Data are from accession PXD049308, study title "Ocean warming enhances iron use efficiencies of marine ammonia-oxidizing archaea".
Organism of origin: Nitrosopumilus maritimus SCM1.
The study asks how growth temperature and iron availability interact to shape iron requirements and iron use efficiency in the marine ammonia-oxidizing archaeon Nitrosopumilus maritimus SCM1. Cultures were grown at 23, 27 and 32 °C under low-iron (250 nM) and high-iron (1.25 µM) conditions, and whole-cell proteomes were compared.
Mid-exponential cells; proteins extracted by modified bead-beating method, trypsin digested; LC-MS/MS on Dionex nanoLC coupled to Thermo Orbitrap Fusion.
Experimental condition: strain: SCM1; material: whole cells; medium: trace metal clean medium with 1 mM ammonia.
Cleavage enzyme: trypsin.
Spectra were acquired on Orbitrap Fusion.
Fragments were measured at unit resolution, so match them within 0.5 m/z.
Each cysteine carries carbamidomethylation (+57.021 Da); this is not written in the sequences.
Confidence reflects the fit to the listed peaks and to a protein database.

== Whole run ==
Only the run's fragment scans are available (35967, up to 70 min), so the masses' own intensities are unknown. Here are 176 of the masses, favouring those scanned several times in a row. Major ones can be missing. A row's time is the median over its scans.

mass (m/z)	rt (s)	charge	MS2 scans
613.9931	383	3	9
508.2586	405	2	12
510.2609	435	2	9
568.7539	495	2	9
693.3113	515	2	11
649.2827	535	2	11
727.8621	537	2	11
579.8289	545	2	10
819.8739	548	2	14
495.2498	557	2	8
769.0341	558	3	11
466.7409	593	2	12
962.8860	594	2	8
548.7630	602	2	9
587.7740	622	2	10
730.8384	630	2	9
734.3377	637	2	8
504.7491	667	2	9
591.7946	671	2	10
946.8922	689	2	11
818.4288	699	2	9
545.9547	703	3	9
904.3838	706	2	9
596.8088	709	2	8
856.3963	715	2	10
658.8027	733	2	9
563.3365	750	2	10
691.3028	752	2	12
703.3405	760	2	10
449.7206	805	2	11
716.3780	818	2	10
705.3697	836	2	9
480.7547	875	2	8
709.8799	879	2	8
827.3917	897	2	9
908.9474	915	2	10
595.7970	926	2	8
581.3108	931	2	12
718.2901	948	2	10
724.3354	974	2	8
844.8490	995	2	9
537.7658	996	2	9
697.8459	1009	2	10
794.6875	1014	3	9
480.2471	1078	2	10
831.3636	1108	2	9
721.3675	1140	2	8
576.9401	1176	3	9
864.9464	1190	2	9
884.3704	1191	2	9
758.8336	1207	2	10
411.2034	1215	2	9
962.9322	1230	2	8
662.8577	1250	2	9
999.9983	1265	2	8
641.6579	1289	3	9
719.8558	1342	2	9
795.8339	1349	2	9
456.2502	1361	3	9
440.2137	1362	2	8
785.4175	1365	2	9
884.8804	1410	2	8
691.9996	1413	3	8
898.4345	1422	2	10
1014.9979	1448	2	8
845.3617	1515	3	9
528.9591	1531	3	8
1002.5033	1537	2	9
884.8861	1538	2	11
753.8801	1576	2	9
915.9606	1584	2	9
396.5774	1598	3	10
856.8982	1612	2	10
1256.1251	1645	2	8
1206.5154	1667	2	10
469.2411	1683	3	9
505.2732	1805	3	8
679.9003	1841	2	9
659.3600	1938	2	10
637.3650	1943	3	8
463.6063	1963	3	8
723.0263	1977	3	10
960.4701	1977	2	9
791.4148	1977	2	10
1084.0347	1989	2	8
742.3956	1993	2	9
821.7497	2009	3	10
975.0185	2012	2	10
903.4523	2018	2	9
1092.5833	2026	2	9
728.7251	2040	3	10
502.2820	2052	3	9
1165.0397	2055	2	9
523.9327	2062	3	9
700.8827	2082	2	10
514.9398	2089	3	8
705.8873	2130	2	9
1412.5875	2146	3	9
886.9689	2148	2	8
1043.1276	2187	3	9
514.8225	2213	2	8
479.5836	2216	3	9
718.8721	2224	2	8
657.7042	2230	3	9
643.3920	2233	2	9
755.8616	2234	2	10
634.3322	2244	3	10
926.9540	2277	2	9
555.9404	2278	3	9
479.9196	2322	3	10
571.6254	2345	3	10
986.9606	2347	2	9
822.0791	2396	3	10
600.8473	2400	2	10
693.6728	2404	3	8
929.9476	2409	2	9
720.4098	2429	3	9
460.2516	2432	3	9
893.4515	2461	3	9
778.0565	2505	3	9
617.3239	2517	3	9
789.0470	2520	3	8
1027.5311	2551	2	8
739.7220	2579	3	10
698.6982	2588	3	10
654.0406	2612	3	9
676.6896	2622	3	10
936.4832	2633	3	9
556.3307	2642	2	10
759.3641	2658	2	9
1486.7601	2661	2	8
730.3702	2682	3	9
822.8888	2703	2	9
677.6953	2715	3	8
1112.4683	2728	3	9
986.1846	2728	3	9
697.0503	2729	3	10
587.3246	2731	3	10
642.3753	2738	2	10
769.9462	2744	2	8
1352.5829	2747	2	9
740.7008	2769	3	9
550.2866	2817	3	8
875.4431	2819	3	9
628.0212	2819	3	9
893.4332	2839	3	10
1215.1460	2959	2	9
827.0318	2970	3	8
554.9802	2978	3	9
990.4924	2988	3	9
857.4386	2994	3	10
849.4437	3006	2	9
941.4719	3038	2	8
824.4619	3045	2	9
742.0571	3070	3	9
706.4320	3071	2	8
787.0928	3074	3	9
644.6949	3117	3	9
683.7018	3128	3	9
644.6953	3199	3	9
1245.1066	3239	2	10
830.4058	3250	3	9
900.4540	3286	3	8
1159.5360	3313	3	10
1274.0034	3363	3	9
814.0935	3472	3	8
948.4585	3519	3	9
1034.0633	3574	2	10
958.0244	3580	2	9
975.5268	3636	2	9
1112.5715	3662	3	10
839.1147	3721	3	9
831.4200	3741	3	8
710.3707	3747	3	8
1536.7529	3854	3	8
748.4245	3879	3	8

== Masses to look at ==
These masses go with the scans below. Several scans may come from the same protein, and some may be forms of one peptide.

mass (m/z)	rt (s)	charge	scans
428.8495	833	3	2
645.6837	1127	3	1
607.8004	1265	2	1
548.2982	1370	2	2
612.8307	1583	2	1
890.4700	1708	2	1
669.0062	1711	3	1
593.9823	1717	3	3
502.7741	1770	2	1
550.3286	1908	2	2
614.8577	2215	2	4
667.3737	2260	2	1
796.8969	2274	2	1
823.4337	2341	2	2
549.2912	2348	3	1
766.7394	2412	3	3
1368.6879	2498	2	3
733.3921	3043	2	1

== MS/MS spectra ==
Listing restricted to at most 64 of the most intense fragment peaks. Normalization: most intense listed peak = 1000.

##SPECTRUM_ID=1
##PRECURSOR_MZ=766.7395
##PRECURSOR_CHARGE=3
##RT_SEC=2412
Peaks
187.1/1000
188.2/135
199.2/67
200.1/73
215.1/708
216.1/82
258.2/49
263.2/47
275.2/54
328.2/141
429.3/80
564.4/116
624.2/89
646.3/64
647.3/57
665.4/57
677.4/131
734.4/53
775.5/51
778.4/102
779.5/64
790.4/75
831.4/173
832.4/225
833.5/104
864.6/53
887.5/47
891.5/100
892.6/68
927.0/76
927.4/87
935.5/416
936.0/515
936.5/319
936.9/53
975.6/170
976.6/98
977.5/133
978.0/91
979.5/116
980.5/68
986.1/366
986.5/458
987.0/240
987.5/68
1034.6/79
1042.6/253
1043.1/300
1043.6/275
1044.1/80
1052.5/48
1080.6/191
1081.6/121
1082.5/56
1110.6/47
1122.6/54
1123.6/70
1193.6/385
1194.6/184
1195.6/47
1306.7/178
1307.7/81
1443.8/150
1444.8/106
ID: TLITPSEIHILTFGNEQEQK (prob. 99%)
What each peak is:
187.1,a2
215.1,b2
258.2,y2-NH3
275.2,y2
328.2,b3
429.3,b4
624.2,y16(3+)
775.5,y6
832.4,y7
833.5,y7+i
935.5,y16(2+)
975.6,b9-NH3
976.6,b9-NH3+i
979.5,y8
980.5,y8+i
986.1,y17(2+)
1042.6,y18(2+)
1080.6,y9
1081.6,y9+i
1193.6,y10
1194.6,y10+i
1306.7,y11
1307.7,y11+i
1443.8,y12
1444.8,y12+i

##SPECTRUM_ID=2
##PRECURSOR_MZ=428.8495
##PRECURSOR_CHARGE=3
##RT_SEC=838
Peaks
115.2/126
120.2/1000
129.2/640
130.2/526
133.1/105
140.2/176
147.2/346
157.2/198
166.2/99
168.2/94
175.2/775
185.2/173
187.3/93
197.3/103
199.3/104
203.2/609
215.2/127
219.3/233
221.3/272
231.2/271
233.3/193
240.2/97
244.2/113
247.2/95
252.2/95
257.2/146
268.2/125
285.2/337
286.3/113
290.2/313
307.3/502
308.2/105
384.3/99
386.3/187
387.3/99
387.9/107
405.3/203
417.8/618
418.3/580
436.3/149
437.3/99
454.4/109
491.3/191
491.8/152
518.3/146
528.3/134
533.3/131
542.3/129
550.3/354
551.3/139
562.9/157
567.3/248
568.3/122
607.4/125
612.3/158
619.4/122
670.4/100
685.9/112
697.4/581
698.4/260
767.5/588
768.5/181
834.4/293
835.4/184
ID: DSTFHFNECK (prob. 99%)
What each peak is:
120.2,immonium F
129.2,y1-H2O
147.2,y1
175.2,a2
185.2,b2-H2O
203.2,b2
290.2,y2-NH3
307.3,y2
417.8,y6(2+)
436.3,y3
491.3,y7(2+)
550.3,y4
551.3,y4+i
697.4,y5
698.4,y5+i
834.4,y6
835.4,y6+i

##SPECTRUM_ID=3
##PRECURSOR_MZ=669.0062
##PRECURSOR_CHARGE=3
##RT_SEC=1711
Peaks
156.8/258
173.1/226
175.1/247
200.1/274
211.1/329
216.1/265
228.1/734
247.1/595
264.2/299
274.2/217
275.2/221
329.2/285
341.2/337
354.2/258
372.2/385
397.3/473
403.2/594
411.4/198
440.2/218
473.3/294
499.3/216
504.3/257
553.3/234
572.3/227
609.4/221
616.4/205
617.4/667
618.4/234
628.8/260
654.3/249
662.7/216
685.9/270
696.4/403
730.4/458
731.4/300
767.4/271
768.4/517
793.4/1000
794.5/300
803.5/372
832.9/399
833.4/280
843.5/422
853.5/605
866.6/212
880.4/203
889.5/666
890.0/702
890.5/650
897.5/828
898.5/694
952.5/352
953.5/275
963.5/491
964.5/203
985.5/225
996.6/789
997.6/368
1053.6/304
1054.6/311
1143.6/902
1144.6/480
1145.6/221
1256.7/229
ID: SHNITTAQVYSSVIEAER (prob. 99%)
What each peak is:
175.1,y1
504.3,y4
553.3,b5
617.4,y5
618.4,y5+i
654.3,b6
685.9,b13-H2O(2+)
803.5,y7
853.5,b8
890.5,y8
952.5,b9
953.5,b9+i
1053.6,y9

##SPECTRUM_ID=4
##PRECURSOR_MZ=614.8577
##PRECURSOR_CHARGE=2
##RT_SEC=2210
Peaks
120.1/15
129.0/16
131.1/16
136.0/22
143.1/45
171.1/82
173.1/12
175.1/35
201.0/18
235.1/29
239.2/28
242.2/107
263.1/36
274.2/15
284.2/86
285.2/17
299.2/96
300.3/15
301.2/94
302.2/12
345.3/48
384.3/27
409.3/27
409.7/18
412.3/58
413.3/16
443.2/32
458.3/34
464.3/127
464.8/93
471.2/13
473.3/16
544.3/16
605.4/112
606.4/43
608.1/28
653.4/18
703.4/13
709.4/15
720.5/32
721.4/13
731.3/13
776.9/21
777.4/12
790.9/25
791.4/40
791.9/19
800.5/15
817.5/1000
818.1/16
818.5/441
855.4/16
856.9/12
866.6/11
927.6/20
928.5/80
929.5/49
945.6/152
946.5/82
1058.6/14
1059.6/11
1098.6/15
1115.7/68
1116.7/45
ID: IGIQPDFLAVR (prob. 99%)
What each peak is:
143.1,a2
171.1,b2
175.1,y1
274.2,y2
284.2,b3
345.3,y3
384.3,a4
409.3,y7(2+)
412.3,b4
413.3,b4+i
458.3,y4
464.3,y8-H2O(2+)
605.4,y5
720.5,y6
721.4,y6+i
817.5,y7
928.5,y8-NH3
929.5,y8-NH3+i
945.6,y8
946.5,y8+i
1115.7,y10
1116.7,y10+i

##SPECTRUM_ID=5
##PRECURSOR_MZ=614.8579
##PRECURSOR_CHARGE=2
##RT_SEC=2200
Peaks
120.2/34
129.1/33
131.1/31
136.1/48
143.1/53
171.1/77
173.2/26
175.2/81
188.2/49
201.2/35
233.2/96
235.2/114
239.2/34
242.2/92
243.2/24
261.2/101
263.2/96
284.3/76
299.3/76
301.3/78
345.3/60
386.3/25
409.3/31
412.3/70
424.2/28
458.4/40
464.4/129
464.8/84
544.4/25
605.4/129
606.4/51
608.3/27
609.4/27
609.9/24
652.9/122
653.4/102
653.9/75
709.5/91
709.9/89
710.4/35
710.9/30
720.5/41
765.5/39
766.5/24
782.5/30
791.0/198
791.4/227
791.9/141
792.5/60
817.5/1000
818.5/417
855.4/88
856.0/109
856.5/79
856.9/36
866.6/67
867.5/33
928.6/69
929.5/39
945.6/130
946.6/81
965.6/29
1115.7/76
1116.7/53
Same precursor as scan 4 and at about the same time. Recurring here: scan 4's y3, y4, y5, y6, y7, y7(2+), y8 and y10.
ID: IGIQPDFLAVR (prob. 99%)
What each peak is:
120.2,immonium F
143.1,a2
171.1,b2
175.2,y1
284.3,b3
345.3,y3
409.3,y7(2+)
412.3,b4
458.4,y4
464.4,y8-H2O(2+)
605.4,y5
720.5,y6
817.5,y7
818.5,y7+i
866.6,b8-H2O
928.6,y8-NH3
929.5,y8-NH3+i
945.6,y8
946.6,y8+i
1115.7,y10
1116.7,y10+i

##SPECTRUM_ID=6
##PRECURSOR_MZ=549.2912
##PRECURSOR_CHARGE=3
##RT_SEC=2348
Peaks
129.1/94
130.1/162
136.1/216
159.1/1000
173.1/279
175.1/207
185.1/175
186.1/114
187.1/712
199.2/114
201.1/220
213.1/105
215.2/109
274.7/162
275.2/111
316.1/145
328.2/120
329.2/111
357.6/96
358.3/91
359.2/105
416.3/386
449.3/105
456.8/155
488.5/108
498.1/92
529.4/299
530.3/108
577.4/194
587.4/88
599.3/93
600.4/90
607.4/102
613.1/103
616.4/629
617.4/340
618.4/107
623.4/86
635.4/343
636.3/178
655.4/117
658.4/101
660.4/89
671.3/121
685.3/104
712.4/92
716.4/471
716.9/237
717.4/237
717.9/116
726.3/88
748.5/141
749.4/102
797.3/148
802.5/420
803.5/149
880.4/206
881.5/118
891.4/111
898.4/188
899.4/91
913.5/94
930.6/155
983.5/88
ID: SVIDTAEQWSILQR (prob. 99%)
What each peak is:
159.1,immonium W
175.1,y1
187.1,b2
416.3,y3
529.4,y4
587.4,b6
616.4,y5
617.4,y5+i
716.4,b7
802.5,y6
803.5,y6+i
913.5,y7-NH3
930.6,y7

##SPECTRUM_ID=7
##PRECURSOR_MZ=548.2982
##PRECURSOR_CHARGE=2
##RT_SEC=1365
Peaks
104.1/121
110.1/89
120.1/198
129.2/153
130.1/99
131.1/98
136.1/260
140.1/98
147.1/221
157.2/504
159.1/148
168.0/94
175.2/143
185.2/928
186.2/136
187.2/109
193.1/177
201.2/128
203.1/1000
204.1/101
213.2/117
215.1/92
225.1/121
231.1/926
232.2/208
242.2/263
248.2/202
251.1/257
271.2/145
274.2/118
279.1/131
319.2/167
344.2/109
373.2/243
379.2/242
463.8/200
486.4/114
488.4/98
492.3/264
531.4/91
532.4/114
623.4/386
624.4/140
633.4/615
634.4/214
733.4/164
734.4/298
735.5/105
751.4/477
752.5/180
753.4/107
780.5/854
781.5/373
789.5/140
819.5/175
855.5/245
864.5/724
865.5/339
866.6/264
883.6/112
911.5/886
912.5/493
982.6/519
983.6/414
ID: IAMFTNVTAK (prob. 99%)
What each peak is:
104.1,immonium M
120.1,immonium F
129.2,y1-H2O
147.1,y1
157.2,a2
185.2,b2
201.2,y2-NH3
319.2,y3
532.4,y5
633.4,y6
634.4,y6+i
780.5,y7
781.5,y7+i
911.5,y8
912.5,y8+i
982.6,y9
983.6,y9+i

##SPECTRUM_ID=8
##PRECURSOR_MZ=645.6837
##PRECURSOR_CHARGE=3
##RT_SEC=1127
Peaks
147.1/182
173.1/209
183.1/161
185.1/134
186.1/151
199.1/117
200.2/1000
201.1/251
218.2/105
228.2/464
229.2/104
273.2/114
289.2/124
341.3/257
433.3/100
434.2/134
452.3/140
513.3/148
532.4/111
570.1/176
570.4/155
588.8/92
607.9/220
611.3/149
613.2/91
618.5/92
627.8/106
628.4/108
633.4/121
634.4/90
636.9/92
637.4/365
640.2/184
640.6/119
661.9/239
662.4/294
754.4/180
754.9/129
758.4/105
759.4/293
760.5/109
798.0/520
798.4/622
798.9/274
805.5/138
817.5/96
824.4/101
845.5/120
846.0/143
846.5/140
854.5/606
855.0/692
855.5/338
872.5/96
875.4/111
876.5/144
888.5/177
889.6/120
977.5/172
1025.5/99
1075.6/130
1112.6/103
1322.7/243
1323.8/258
ID: NLLSGKPISHELQNDAAK (prob. 99%)
What each peak is:
147.1,y1
200.2,a2 or y2-H2O
218.2,y2
228.2,b2
289.2,y3
341.3,b3
513.3,y9(2+)
588.8,b11(2+)
607.9,y17(3+)
613.2,y11(2+)
628.4,y6-H2O
661.9,y12(2+)
754.4,y14(2+)
759.4,y7
760.5,y7+i
798.0,y15(2+)
805.5,b8-H2O
854.5,y16(2+)
888.5,y8
889.6,y8+i
1025.5,y9
1112.6,y10
1322.7,y12

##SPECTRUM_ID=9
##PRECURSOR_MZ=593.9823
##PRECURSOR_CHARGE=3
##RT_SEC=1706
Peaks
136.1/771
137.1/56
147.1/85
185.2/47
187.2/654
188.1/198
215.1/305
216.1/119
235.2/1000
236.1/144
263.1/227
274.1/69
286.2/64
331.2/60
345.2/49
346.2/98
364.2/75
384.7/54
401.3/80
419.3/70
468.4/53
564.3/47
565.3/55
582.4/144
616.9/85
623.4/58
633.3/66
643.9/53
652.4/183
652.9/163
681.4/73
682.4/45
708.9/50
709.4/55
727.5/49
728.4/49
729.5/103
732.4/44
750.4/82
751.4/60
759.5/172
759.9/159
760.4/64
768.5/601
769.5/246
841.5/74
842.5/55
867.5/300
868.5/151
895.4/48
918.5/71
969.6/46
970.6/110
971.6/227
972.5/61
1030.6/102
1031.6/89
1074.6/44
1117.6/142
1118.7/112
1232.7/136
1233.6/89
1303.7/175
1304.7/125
ID: YVTLADSYVSVNHALK (prob. 99%)
What each peak is:
136.1,immonium Y
147.1,y1
235.2,a2
263.1,b2
331.2,y3
346.2,b3-H2O
364.2,b3
384.7,y7(2+)
468.4,y4
564.3,y5-H2O
565.3,y5-NH3
582.4,y5
616.9,y11(2+)
652.4,y12(2+)
681.4,y6
708.9,y13(2+)
732.4,b7-H2O
750.4,b7
759.5,y14(2+)
768.5,y7
769.5,y7+i
867.5,y8
868.5,y8+i
895.4,b8-H2O
1030.6,y9
1117.6,y10
1118.7,y10+i
1232.7,y11
1233.6,y11+i
1303.7,y12
1304.7,y12+i

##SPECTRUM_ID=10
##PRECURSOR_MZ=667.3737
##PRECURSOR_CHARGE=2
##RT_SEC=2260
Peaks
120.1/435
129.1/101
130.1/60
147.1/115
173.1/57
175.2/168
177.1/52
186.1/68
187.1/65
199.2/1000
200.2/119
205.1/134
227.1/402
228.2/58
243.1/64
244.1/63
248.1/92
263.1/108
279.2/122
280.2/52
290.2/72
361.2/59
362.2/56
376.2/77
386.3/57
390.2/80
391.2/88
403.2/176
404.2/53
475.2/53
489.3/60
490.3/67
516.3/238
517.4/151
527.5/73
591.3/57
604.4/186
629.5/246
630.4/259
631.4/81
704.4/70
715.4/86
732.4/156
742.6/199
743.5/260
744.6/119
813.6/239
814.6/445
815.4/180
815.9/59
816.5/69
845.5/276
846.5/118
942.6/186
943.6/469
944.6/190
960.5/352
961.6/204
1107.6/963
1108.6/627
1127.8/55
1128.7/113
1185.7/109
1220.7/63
ID: LIFDLQNEITK (prob. 99%)
What each peak is:
120.1,immonium F
129.1,y1-H2O
147.1,y1
199.2,a2
227.1,b2
248.1,y2
361.2,y3
489.3,b4
490.3,y4
604.4,y5
715.4,y6-NH3
732.4,y6
845.5,y7
846.5,y7+i
942.6,y8-H2O
960.5,y8
961.6,y8+i
1107.6,y9
1108.6,y9+i
1220.7,y10

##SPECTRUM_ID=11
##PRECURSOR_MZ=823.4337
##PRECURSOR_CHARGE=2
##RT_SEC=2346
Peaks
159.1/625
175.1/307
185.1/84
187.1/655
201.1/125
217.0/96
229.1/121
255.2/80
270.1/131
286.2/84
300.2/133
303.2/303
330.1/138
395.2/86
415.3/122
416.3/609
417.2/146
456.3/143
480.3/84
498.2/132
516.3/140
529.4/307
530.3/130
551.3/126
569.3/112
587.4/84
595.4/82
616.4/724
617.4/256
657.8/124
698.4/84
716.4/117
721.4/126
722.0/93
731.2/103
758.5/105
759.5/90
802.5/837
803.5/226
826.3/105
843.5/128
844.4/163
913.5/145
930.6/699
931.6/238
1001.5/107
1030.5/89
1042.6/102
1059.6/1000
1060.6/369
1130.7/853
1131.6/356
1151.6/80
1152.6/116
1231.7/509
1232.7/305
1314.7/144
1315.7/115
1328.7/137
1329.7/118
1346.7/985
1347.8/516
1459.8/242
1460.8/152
The same neutral mass as scan 6, in a different charge state and at about the same time. The peaks in common include that scan's b6, b7, y1, y3, y4, y5, y6 and y7.
ID: SVIDTAEQWSILQR (prob. 99%)
What each peak is:
175.1,y1
187.1,b2
286.2,y2-NH3
300.2,b3
303.2,y2
415.3,b4
416.3,y3
417.2,y3+i
498.2,b5-H2O
516.3,b5
529.4,y4
530.3,y4+i
569.3,b6-H2O
587.4,b6
616.4,y5
617.4,y5+i
698.4,b7-H2O
716.4,b7
721.4,y12-H2O(2+)
802.5,y6
803.5,y6+i
844.4,b8
913.5,y7-NH3
930.6,y7
931.6,y7+i
1030.5,b9
1042.6,y8-NH3
1059.6,y8
1060.6,y8+i
1130.7,y9
1131.6,y9+i
1231.7,y10
1232.7,y10+i
1328.7,y11-H2O
1346.7,y11
1347.8,y11+i
1459.8,y12
1460.8,y12+i

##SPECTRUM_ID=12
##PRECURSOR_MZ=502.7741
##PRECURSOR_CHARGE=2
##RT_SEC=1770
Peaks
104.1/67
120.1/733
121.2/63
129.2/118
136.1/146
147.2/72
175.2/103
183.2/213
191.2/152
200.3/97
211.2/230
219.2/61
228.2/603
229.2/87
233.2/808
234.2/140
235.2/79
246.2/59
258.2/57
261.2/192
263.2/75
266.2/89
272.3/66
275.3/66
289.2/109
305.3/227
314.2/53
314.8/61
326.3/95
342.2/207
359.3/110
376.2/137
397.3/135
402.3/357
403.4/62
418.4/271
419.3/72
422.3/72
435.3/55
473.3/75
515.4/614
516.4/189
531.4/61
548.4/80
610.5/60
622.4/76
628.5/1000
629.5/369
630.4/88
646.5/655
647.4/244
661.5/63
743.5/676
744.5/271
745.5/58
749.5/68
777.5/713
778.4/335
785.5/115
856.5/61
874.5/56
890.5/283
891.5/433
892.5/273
ID: LNMMLLNR (prob. 99%)
What each peak is:
104.1,immonium M
175.2,y1
200.3,a2
211.2,b2-NH3
228.2,b2
258.2,y4(2+)
272.3,y2-NH3
289.2,y2
342.2,b3-NH3
359.3,b3
402.3,y3
403.4,y3+i
473.3,b4-NH3
515.4,y4
516.4,y4+i
646.5,y5
647.4,y5+i
777.5,y6
778.4,y6+i
874.5,y7-NH3
891.5,y7
892.5,y7+i

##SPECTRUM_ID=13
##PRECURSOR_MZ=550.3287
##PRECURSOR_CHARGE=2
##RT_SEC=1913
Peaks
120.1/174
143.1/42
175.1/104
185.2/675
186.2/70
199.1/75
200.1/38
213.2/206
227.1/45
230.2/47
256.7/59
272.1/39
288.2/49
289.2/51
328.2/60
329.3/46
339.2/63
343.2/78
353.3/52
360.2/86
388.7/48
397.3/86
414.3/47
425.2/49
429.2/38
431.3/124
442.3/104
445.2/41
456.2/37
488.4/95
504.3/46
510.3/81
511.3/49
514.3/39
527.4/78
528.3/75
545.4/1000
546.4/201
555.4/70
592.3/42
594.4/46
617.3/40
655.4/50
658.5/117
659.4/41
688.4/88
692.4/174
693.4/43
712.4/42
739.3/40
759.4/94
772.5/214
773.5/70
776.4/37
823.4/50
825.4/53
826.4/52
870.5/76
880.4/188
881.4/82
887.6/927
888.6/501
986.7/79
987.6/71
ID: LVDNIGSILR (prob. 99%)
What each peak is:
175.1,y1
185.2,a2
213.2,b2
288.2,y2
328.2,b3
414.3,a4
425.2,b4-NH3
442.3,b4
488.4,y4
545.4,y5
546.4,y5+i
555.4,b5
594.4,b6-H2O
658.5,y6
659.4,y6+i
772.5,y7
773.5,y7+i
870.5,y8-NH3
887.6,y8
888.6,y8+i
986.7,y9

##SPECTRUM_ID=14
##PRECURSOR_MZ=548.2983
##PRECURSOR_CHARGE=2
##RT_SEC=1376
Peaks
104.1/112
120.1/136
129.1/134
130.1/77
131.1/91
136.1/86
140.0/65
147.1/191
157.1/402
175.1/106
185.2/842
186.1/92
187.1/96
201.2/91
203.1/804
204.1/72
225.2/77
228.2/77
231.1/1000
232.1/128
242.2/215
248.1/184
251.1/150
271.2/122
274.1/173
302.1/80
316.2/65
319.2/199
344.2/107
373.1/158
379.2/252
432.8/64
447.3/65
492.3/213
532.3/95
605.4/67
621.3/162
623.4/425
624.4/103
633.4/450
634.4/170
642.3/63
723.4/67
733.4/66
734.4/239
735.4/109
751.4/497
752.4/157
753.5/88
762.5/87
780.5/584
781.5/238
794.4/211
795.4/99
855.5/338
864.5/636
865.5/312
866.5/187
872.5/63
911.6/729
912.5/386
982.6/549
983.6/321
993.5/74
The same precursor as scan 7 and at about the same time. The peaks in common include that scan's b2, y1, y3, y5, y6, y7, y8 and y9.
ID: IAMFTNVTAK (prob. 99%)
What each peak is:
104.1,immonium M
120.1,immonium F
129.1,y1-H2O
147.1,y1
157.1,a2
185.2,b2
201.2,y2-NH3
302.1,y3-NH3
316.2,b3
319.2,y3
447.3,y8-H2O(2+)
532.3,y5
633.4,y6
634.4,y6+i
762.5,y7-H2O
780.5,y7
781.5,y7+i
911.6,y8
912.5,y8+i
982.6,y9
983.6,y9+i

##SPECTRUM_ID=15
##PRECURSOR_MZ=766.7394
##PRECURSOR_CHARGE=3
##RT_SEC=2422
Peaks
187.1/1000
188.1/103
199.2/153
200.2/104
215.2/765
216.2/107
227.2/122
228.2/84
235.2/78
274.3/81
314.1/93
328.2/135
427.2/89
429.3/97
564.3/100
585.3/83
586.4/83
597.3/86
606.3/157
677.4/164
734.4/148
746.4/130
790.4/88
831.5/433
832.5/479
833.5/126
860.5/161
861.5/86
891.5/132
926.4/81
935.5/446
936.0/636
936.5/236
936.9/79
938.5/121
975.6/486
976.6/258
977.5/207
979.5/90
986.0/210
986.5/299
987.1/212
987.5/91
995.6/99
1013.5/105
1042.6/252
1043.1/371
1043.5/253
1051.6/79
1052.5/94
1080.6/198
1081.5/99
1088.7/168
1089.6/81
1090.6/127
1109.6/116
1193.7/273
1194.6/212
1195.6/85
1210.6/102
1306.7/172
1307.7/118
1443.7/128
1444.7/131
Same precursor as scan 1 and at about the same time. Shared peaks include that scan's y8, y9, y10, y11, y12, y16(2+), y17(2+) and y18(2+).
ID: TLITPSEIHILTFGNEQEQK (prob. 90%)
What each peak is:
187.1,a2
215.2,b2
328.2,b3
429.3,b4
597.3,y10(2+)
832.5,y7
833.5,y7+i
935.5,y16(2+)
979.5,y8
986.0,y17(2+)
1042.6,y18(2+)
1080.6,y9
1081.5,y9+i
1193.7,y10
1194.6,y10+i
1306.7,y11
1307.7,y11+i
1443.7,y12
1444.7,y12+i

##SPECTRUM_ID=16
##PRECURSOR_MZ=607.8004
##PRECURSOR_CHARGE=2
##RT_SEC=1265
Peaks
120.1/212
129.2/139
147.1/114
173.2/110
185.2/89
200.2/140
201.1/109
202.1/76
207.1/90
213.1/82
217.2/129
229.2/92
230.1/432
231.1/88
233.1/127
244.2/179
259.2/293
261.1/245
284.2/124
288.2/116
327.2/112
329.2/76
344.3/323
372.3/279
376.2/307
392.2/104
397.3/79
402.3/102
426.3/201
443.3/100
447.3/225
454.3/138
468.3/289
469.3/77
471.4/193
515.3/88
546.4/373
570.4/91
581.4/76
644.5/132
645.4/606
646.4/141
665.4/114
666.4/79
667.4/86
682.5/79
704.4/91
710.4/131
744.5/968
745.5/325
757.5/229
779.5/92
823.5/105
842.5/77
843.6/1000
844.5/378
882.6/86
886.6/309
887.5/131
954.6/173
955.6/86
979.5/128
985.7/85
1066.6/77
ID: MEMLEIPSHK (prob. 90%)
What each peak is:
129.2,y1-H2O
147.1,y1
233.1,a2
261.1,b2
284.2,y2
392.2,b3
468.3,y4
469.3,y4+i
581.4,y5
710.4,y6
823.5,y7
954.6,y8
955.6,y8+i
1066.6,y9-NH3

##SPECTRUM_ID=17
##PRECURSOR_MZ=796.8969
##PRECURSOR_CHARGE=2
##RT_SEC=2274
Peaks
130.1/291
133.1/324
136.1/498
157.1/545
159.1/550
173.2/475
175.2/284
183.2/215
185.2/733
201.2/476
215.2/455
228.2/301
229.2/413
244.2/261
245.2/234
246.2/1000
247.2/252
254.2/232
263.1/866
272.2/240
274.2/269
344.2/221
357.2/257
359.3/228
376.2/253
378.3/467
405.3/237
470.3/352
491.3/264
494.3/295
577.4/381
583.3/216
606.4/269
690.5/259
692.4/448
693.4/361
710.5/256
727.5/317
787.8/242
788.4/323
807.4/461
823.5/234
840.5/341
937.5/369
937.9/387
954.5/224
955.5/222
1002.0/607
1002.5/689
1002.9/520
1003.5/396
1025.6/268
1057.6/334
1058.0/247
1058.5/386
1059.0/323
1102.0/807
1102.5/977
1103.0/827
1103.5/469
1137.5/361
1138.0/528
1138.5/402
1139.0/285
ID: INNQISGIYVDLDE (prob. 99%)
What each peak is:
130.1,y1-H2O
136.1,immonium Y
228.2,b2
263.1,y2
376.2,y3
470.3,b4
491.3,y4
583.3,b5
710.5,b7-NH3
727.5,b7
787.8,precursor-H2O(2+)
823.5,b8-NH3
840.5,b8
1102.5,b10

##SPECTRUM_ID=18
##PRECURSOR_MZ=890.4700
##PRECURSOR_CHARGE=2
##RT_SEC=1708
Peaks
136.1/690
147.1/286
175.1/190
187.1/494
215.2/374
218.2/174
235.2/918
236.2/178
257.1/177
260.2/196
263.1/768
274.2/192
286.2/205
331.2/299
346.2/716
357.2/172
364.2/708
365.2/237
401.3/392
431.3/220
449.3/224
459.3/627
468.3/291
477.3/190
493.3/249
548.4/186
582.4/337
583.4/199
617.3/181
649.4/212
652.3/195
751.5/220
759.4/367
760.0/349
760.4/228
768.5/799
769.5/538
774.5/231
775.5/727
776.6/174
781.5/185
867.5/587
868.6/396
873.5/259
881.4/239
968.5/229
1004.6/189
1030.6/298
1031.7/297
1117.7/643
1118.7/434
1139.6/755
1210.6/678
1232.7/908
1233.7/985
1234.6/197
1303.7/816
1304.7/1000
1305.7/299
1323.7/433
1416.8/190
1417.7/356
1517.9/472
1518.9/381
The same neutral mass as scan 9, at another charge and at about the same time. Shared peaks include that scan's y5, y7, y8, y9, y10, y11, y12 and y14(2+).
ID: YVTLADSYVSVNHALK (prob. 99%)
What each peak is:
147.1,y1
235.2,a2
260.2,y2
263.1,b2
331.2,y3
346.2,b3-H2O
364.2,b3
365.2,b3+i
449.3,a4
459.3,b4-H2O
468.3,y4
477.3,b4
548.4,b5
582.4,y5
751.5,y7-NH3
759.4,y14(2+)
768.5,y7
867.5,y8
868.6,y8+i
881.4,precursor-H2O(2+)
1030.6,y9
1117.7,y10
1118.7,y10+i
1232.7,y11
1303.7,y12
1416.8,y13
1517.9,y14
1518.9,y14+i

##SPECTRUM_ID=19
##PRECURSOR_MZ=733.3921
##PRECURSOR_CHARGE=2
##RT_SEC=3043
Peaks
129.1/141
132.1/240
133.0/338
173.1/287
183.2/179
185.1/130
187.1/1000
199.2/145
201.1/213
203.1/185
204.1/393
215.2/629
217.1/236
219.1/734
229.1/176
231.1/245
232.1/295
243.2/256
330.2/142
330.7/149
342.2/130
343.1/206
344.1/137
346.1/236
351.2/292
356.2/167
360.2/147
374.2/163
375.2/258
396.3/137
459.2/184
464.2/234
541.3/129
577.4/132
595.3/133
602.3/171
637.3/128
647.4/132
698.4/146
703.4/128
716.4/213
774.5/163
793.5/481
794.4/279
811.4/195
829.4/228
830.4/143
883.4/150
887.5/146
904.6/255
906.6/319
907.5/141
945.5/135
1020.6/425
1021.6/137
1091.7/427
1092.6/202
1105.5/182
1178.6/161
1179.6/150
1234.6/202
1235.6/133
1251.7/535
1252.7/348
ID: TLCANISELIFGK (prob. 99%)
What each peak is:
129.1,y1-H2O
187.1,a2
204.1,y2
215.2,b2
351.2,y3
375.2,b3
464.2,y4
577.4,y5
793.5,y7
794.4,y7+i
906.6,y8
907.5,y8+i
1020.6,y9
1021.6,y9+i
1091.7,y10
1092.6,y10+i
1251.7,y11
1252.7,y11+i

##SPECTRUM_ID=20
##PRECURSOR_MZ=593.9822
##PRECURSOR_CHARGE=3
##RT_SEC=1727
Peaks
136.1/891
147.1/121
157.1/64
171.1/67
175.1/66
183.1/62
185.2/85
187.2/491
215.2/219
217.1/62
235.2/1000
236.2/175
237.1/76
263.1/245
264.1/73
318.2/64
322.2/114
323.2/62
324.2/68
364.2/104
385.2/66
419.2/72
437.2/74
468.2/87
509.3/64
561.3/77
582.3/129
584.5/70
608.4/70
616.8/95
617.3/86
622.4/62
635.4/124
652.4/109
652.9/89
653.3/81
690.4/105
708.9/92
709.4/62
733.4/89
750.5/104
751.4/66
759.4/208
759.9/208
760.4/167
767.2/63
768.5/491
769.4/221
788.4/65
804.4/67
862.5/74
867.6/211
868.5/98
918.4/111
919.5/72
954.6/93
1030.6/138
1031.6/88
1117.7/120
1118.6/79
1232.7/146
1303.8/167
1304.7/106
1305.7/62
Same precursor as scan 9 and at about the same time. Shared peaks include scan 9's y9, y10, y11, y11(2+), y12, y12(2+), y13(2+) and y14(2+).
ID: YVTLADSYVSVNHALK (prob. 99%)
What each peak is:
136.1,immonium Y
147.1,y1
235.2,a2
263.1,b2
364.2,b3
468.2,y4
582.3,y5
616.8,y11(2+)
635.4,a6
652.4,y12(2+)
708.9,y13(2+)
759.4,y14(2+)
768.5,y7
769.4,y7+i
867.6,y8
868.5,y8+i
1030.6,y9
1031.6,y9+i
1117.7,y10
1118.6,y10+i
1232.7,y11
1303.8,y12
1304.7,y12+i

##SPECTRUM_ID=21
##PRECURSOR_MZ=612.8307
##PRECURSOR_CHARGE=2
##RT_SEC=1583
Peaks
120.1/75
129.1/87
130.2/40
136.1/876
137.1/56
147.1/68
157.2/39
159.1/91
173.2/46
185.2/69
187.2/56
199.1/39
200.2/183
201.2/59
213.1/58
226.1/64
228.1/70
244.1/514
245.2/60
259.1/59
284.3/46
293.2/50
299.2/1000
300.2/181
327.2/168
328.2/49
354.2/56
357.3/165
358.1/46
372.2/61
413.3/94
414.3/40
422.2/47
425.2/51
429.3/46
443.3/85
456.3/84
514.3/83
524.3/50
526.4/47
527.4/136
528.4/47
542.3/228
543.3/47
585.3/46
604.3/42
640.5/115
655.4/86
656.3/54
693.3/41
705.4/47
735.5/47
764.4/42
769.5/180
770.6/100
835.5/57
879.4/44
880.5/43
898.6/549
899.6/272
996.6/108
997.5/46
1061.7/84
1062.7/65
ID: YYEEIAVIPK (prob. 99%)
What each peak is:
129.1,y1-H2O
147.1,y1
226.1,y2-H2O
244.1,y2
299.2,a2
327.2,b2
357.3,y3
358.1,y3+i
456.3,b3 or y4
527.4,y5
528.4,y5+i
585.3,b4
640.5,y6
769.5,y7 or b6
898.6,y8
899.6,y8+i
1061.7,y9
1062.7,y9+i

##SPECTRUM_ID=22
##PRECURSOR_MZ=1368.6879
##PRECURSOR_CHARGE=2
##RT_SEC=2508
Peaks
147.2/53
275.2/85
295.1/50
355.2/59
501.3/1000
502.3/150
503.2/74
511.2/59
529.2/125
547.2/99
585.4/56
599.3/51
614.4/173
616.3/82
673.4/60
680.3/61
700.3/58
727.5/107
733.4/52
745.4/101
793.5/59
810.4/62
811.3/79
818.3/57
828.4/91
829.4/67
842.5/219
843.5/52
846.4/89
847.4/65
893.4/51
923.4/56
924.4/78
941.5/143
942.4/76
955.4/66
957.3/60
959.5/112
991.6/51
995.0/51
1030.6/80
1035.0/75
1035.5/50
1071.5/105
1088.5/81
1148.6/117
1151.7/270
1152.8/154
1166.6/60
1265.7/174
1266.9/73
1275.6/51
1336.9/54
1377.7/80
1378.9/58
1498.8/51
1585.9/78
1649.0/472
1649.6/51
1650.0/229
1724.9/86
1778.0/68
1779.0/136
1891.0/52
ID: LDDANSTEIEPNTANPIVDLLPEQK (prob. 99%)
What each peak is:
147.2,y1
275.2,y2
501.3,y4
502.3,y4+i
511.2,b5-H2O
529.2,b5
599.3,b6-NH3
614.4,y5
616.3,b6
700.3,b7-NH3
727.5,y6
818.3,a8
828.4,b8-H2O
842.5,y7
843.5,y7+i
846.4,b8
924.4,y8-NH3
941.5,y8
959.5,b9
1071.5,b10-NH3
1088.5,b10
1151.7,y10
1152.8,y10+i
1265.7,y11
1336.9,y12
1585.9,b15
1649.0,y15
1778.0,y16
1891.0,y17

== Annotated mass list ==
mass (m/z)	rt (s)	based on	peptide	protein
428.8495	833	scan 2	DSTFHFNECK	Uncharacterized protein (A9A5T6)
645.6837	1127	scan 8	NLLSGKPISHELQNDAAK	Uncharacterized protein (A9A4R7)
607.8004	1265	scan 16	MEMLEIPSHK	pyrG
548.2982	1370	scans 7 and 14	IAMFTNVTAK	pyrG
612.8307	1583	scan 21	YYEEIAVIPK	Uncharacterized protein (A9A4R7)
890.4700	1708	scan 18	YVTLADSYVSVNHALK	pyrG
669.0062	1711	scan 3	SHNITTAQVYSSVIEAER	pyrG
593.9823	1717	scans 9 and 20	YVTLADSYVSVNHALK	pyrG
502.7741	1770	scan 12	LNMMLLNR	Uncharacterized protein (A9A4R7)
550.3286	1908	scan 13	LVDNIGSILR	Uncharacterized protein (A9A4R7)
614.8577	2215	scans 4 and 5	IGIQPDFLAVR	pyrG
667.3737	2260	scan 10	LIFDLQNEITK	Uncharacterized protein (A9A4R7)
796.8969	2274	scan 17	INNQISGIYVDLDE	Uncharacterized protein (A9A5T6)
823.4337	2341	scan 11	SVIDTAEQWSILQR	Uncharacterized protein (A9A4R7)
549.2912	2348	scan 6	SVIDTAEQWSILQR	Uncharacterized protein (A9A4R7)
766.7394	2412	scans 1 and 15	TLITPSEIHILTFGNEQEQK	Uncharacterized protein (A9A4R7)
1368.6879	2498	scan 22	LDDANSTEIEPNTANPIVDLLPEQK	pyrG
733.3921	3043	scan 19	TLCANISELIFGK	Uncharacterized protein (A9A4R7)

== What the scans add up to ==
- Scans 1, 6, 8, 10, 11, 12, 13, 15, 19 and 21: 8 peptides of Uncharacterized protein (Nmar_1475, A9A4R7). These scans cover residues 149-161, 208-218, 386-393, 481-498, 504-513, 522-531, 560-573 and 610-629 of its 660 residues.
- Scans 2 and 17: 2 peptides of Uncharacterized protein (Nmar_1195, A9A5T6). These scans cover residues 44-53 and 69-82 of its 82 residues.
- Scans 3, 4, 5, 7, 9, 14, 16, 18, 20 and 22: 6 peptides of CTP synthase (pyrG, A9A2A4). These scans cover residues 87-104, 203-213, 226-235, 304-319, 400-424 and 492-501 of its 533 residues.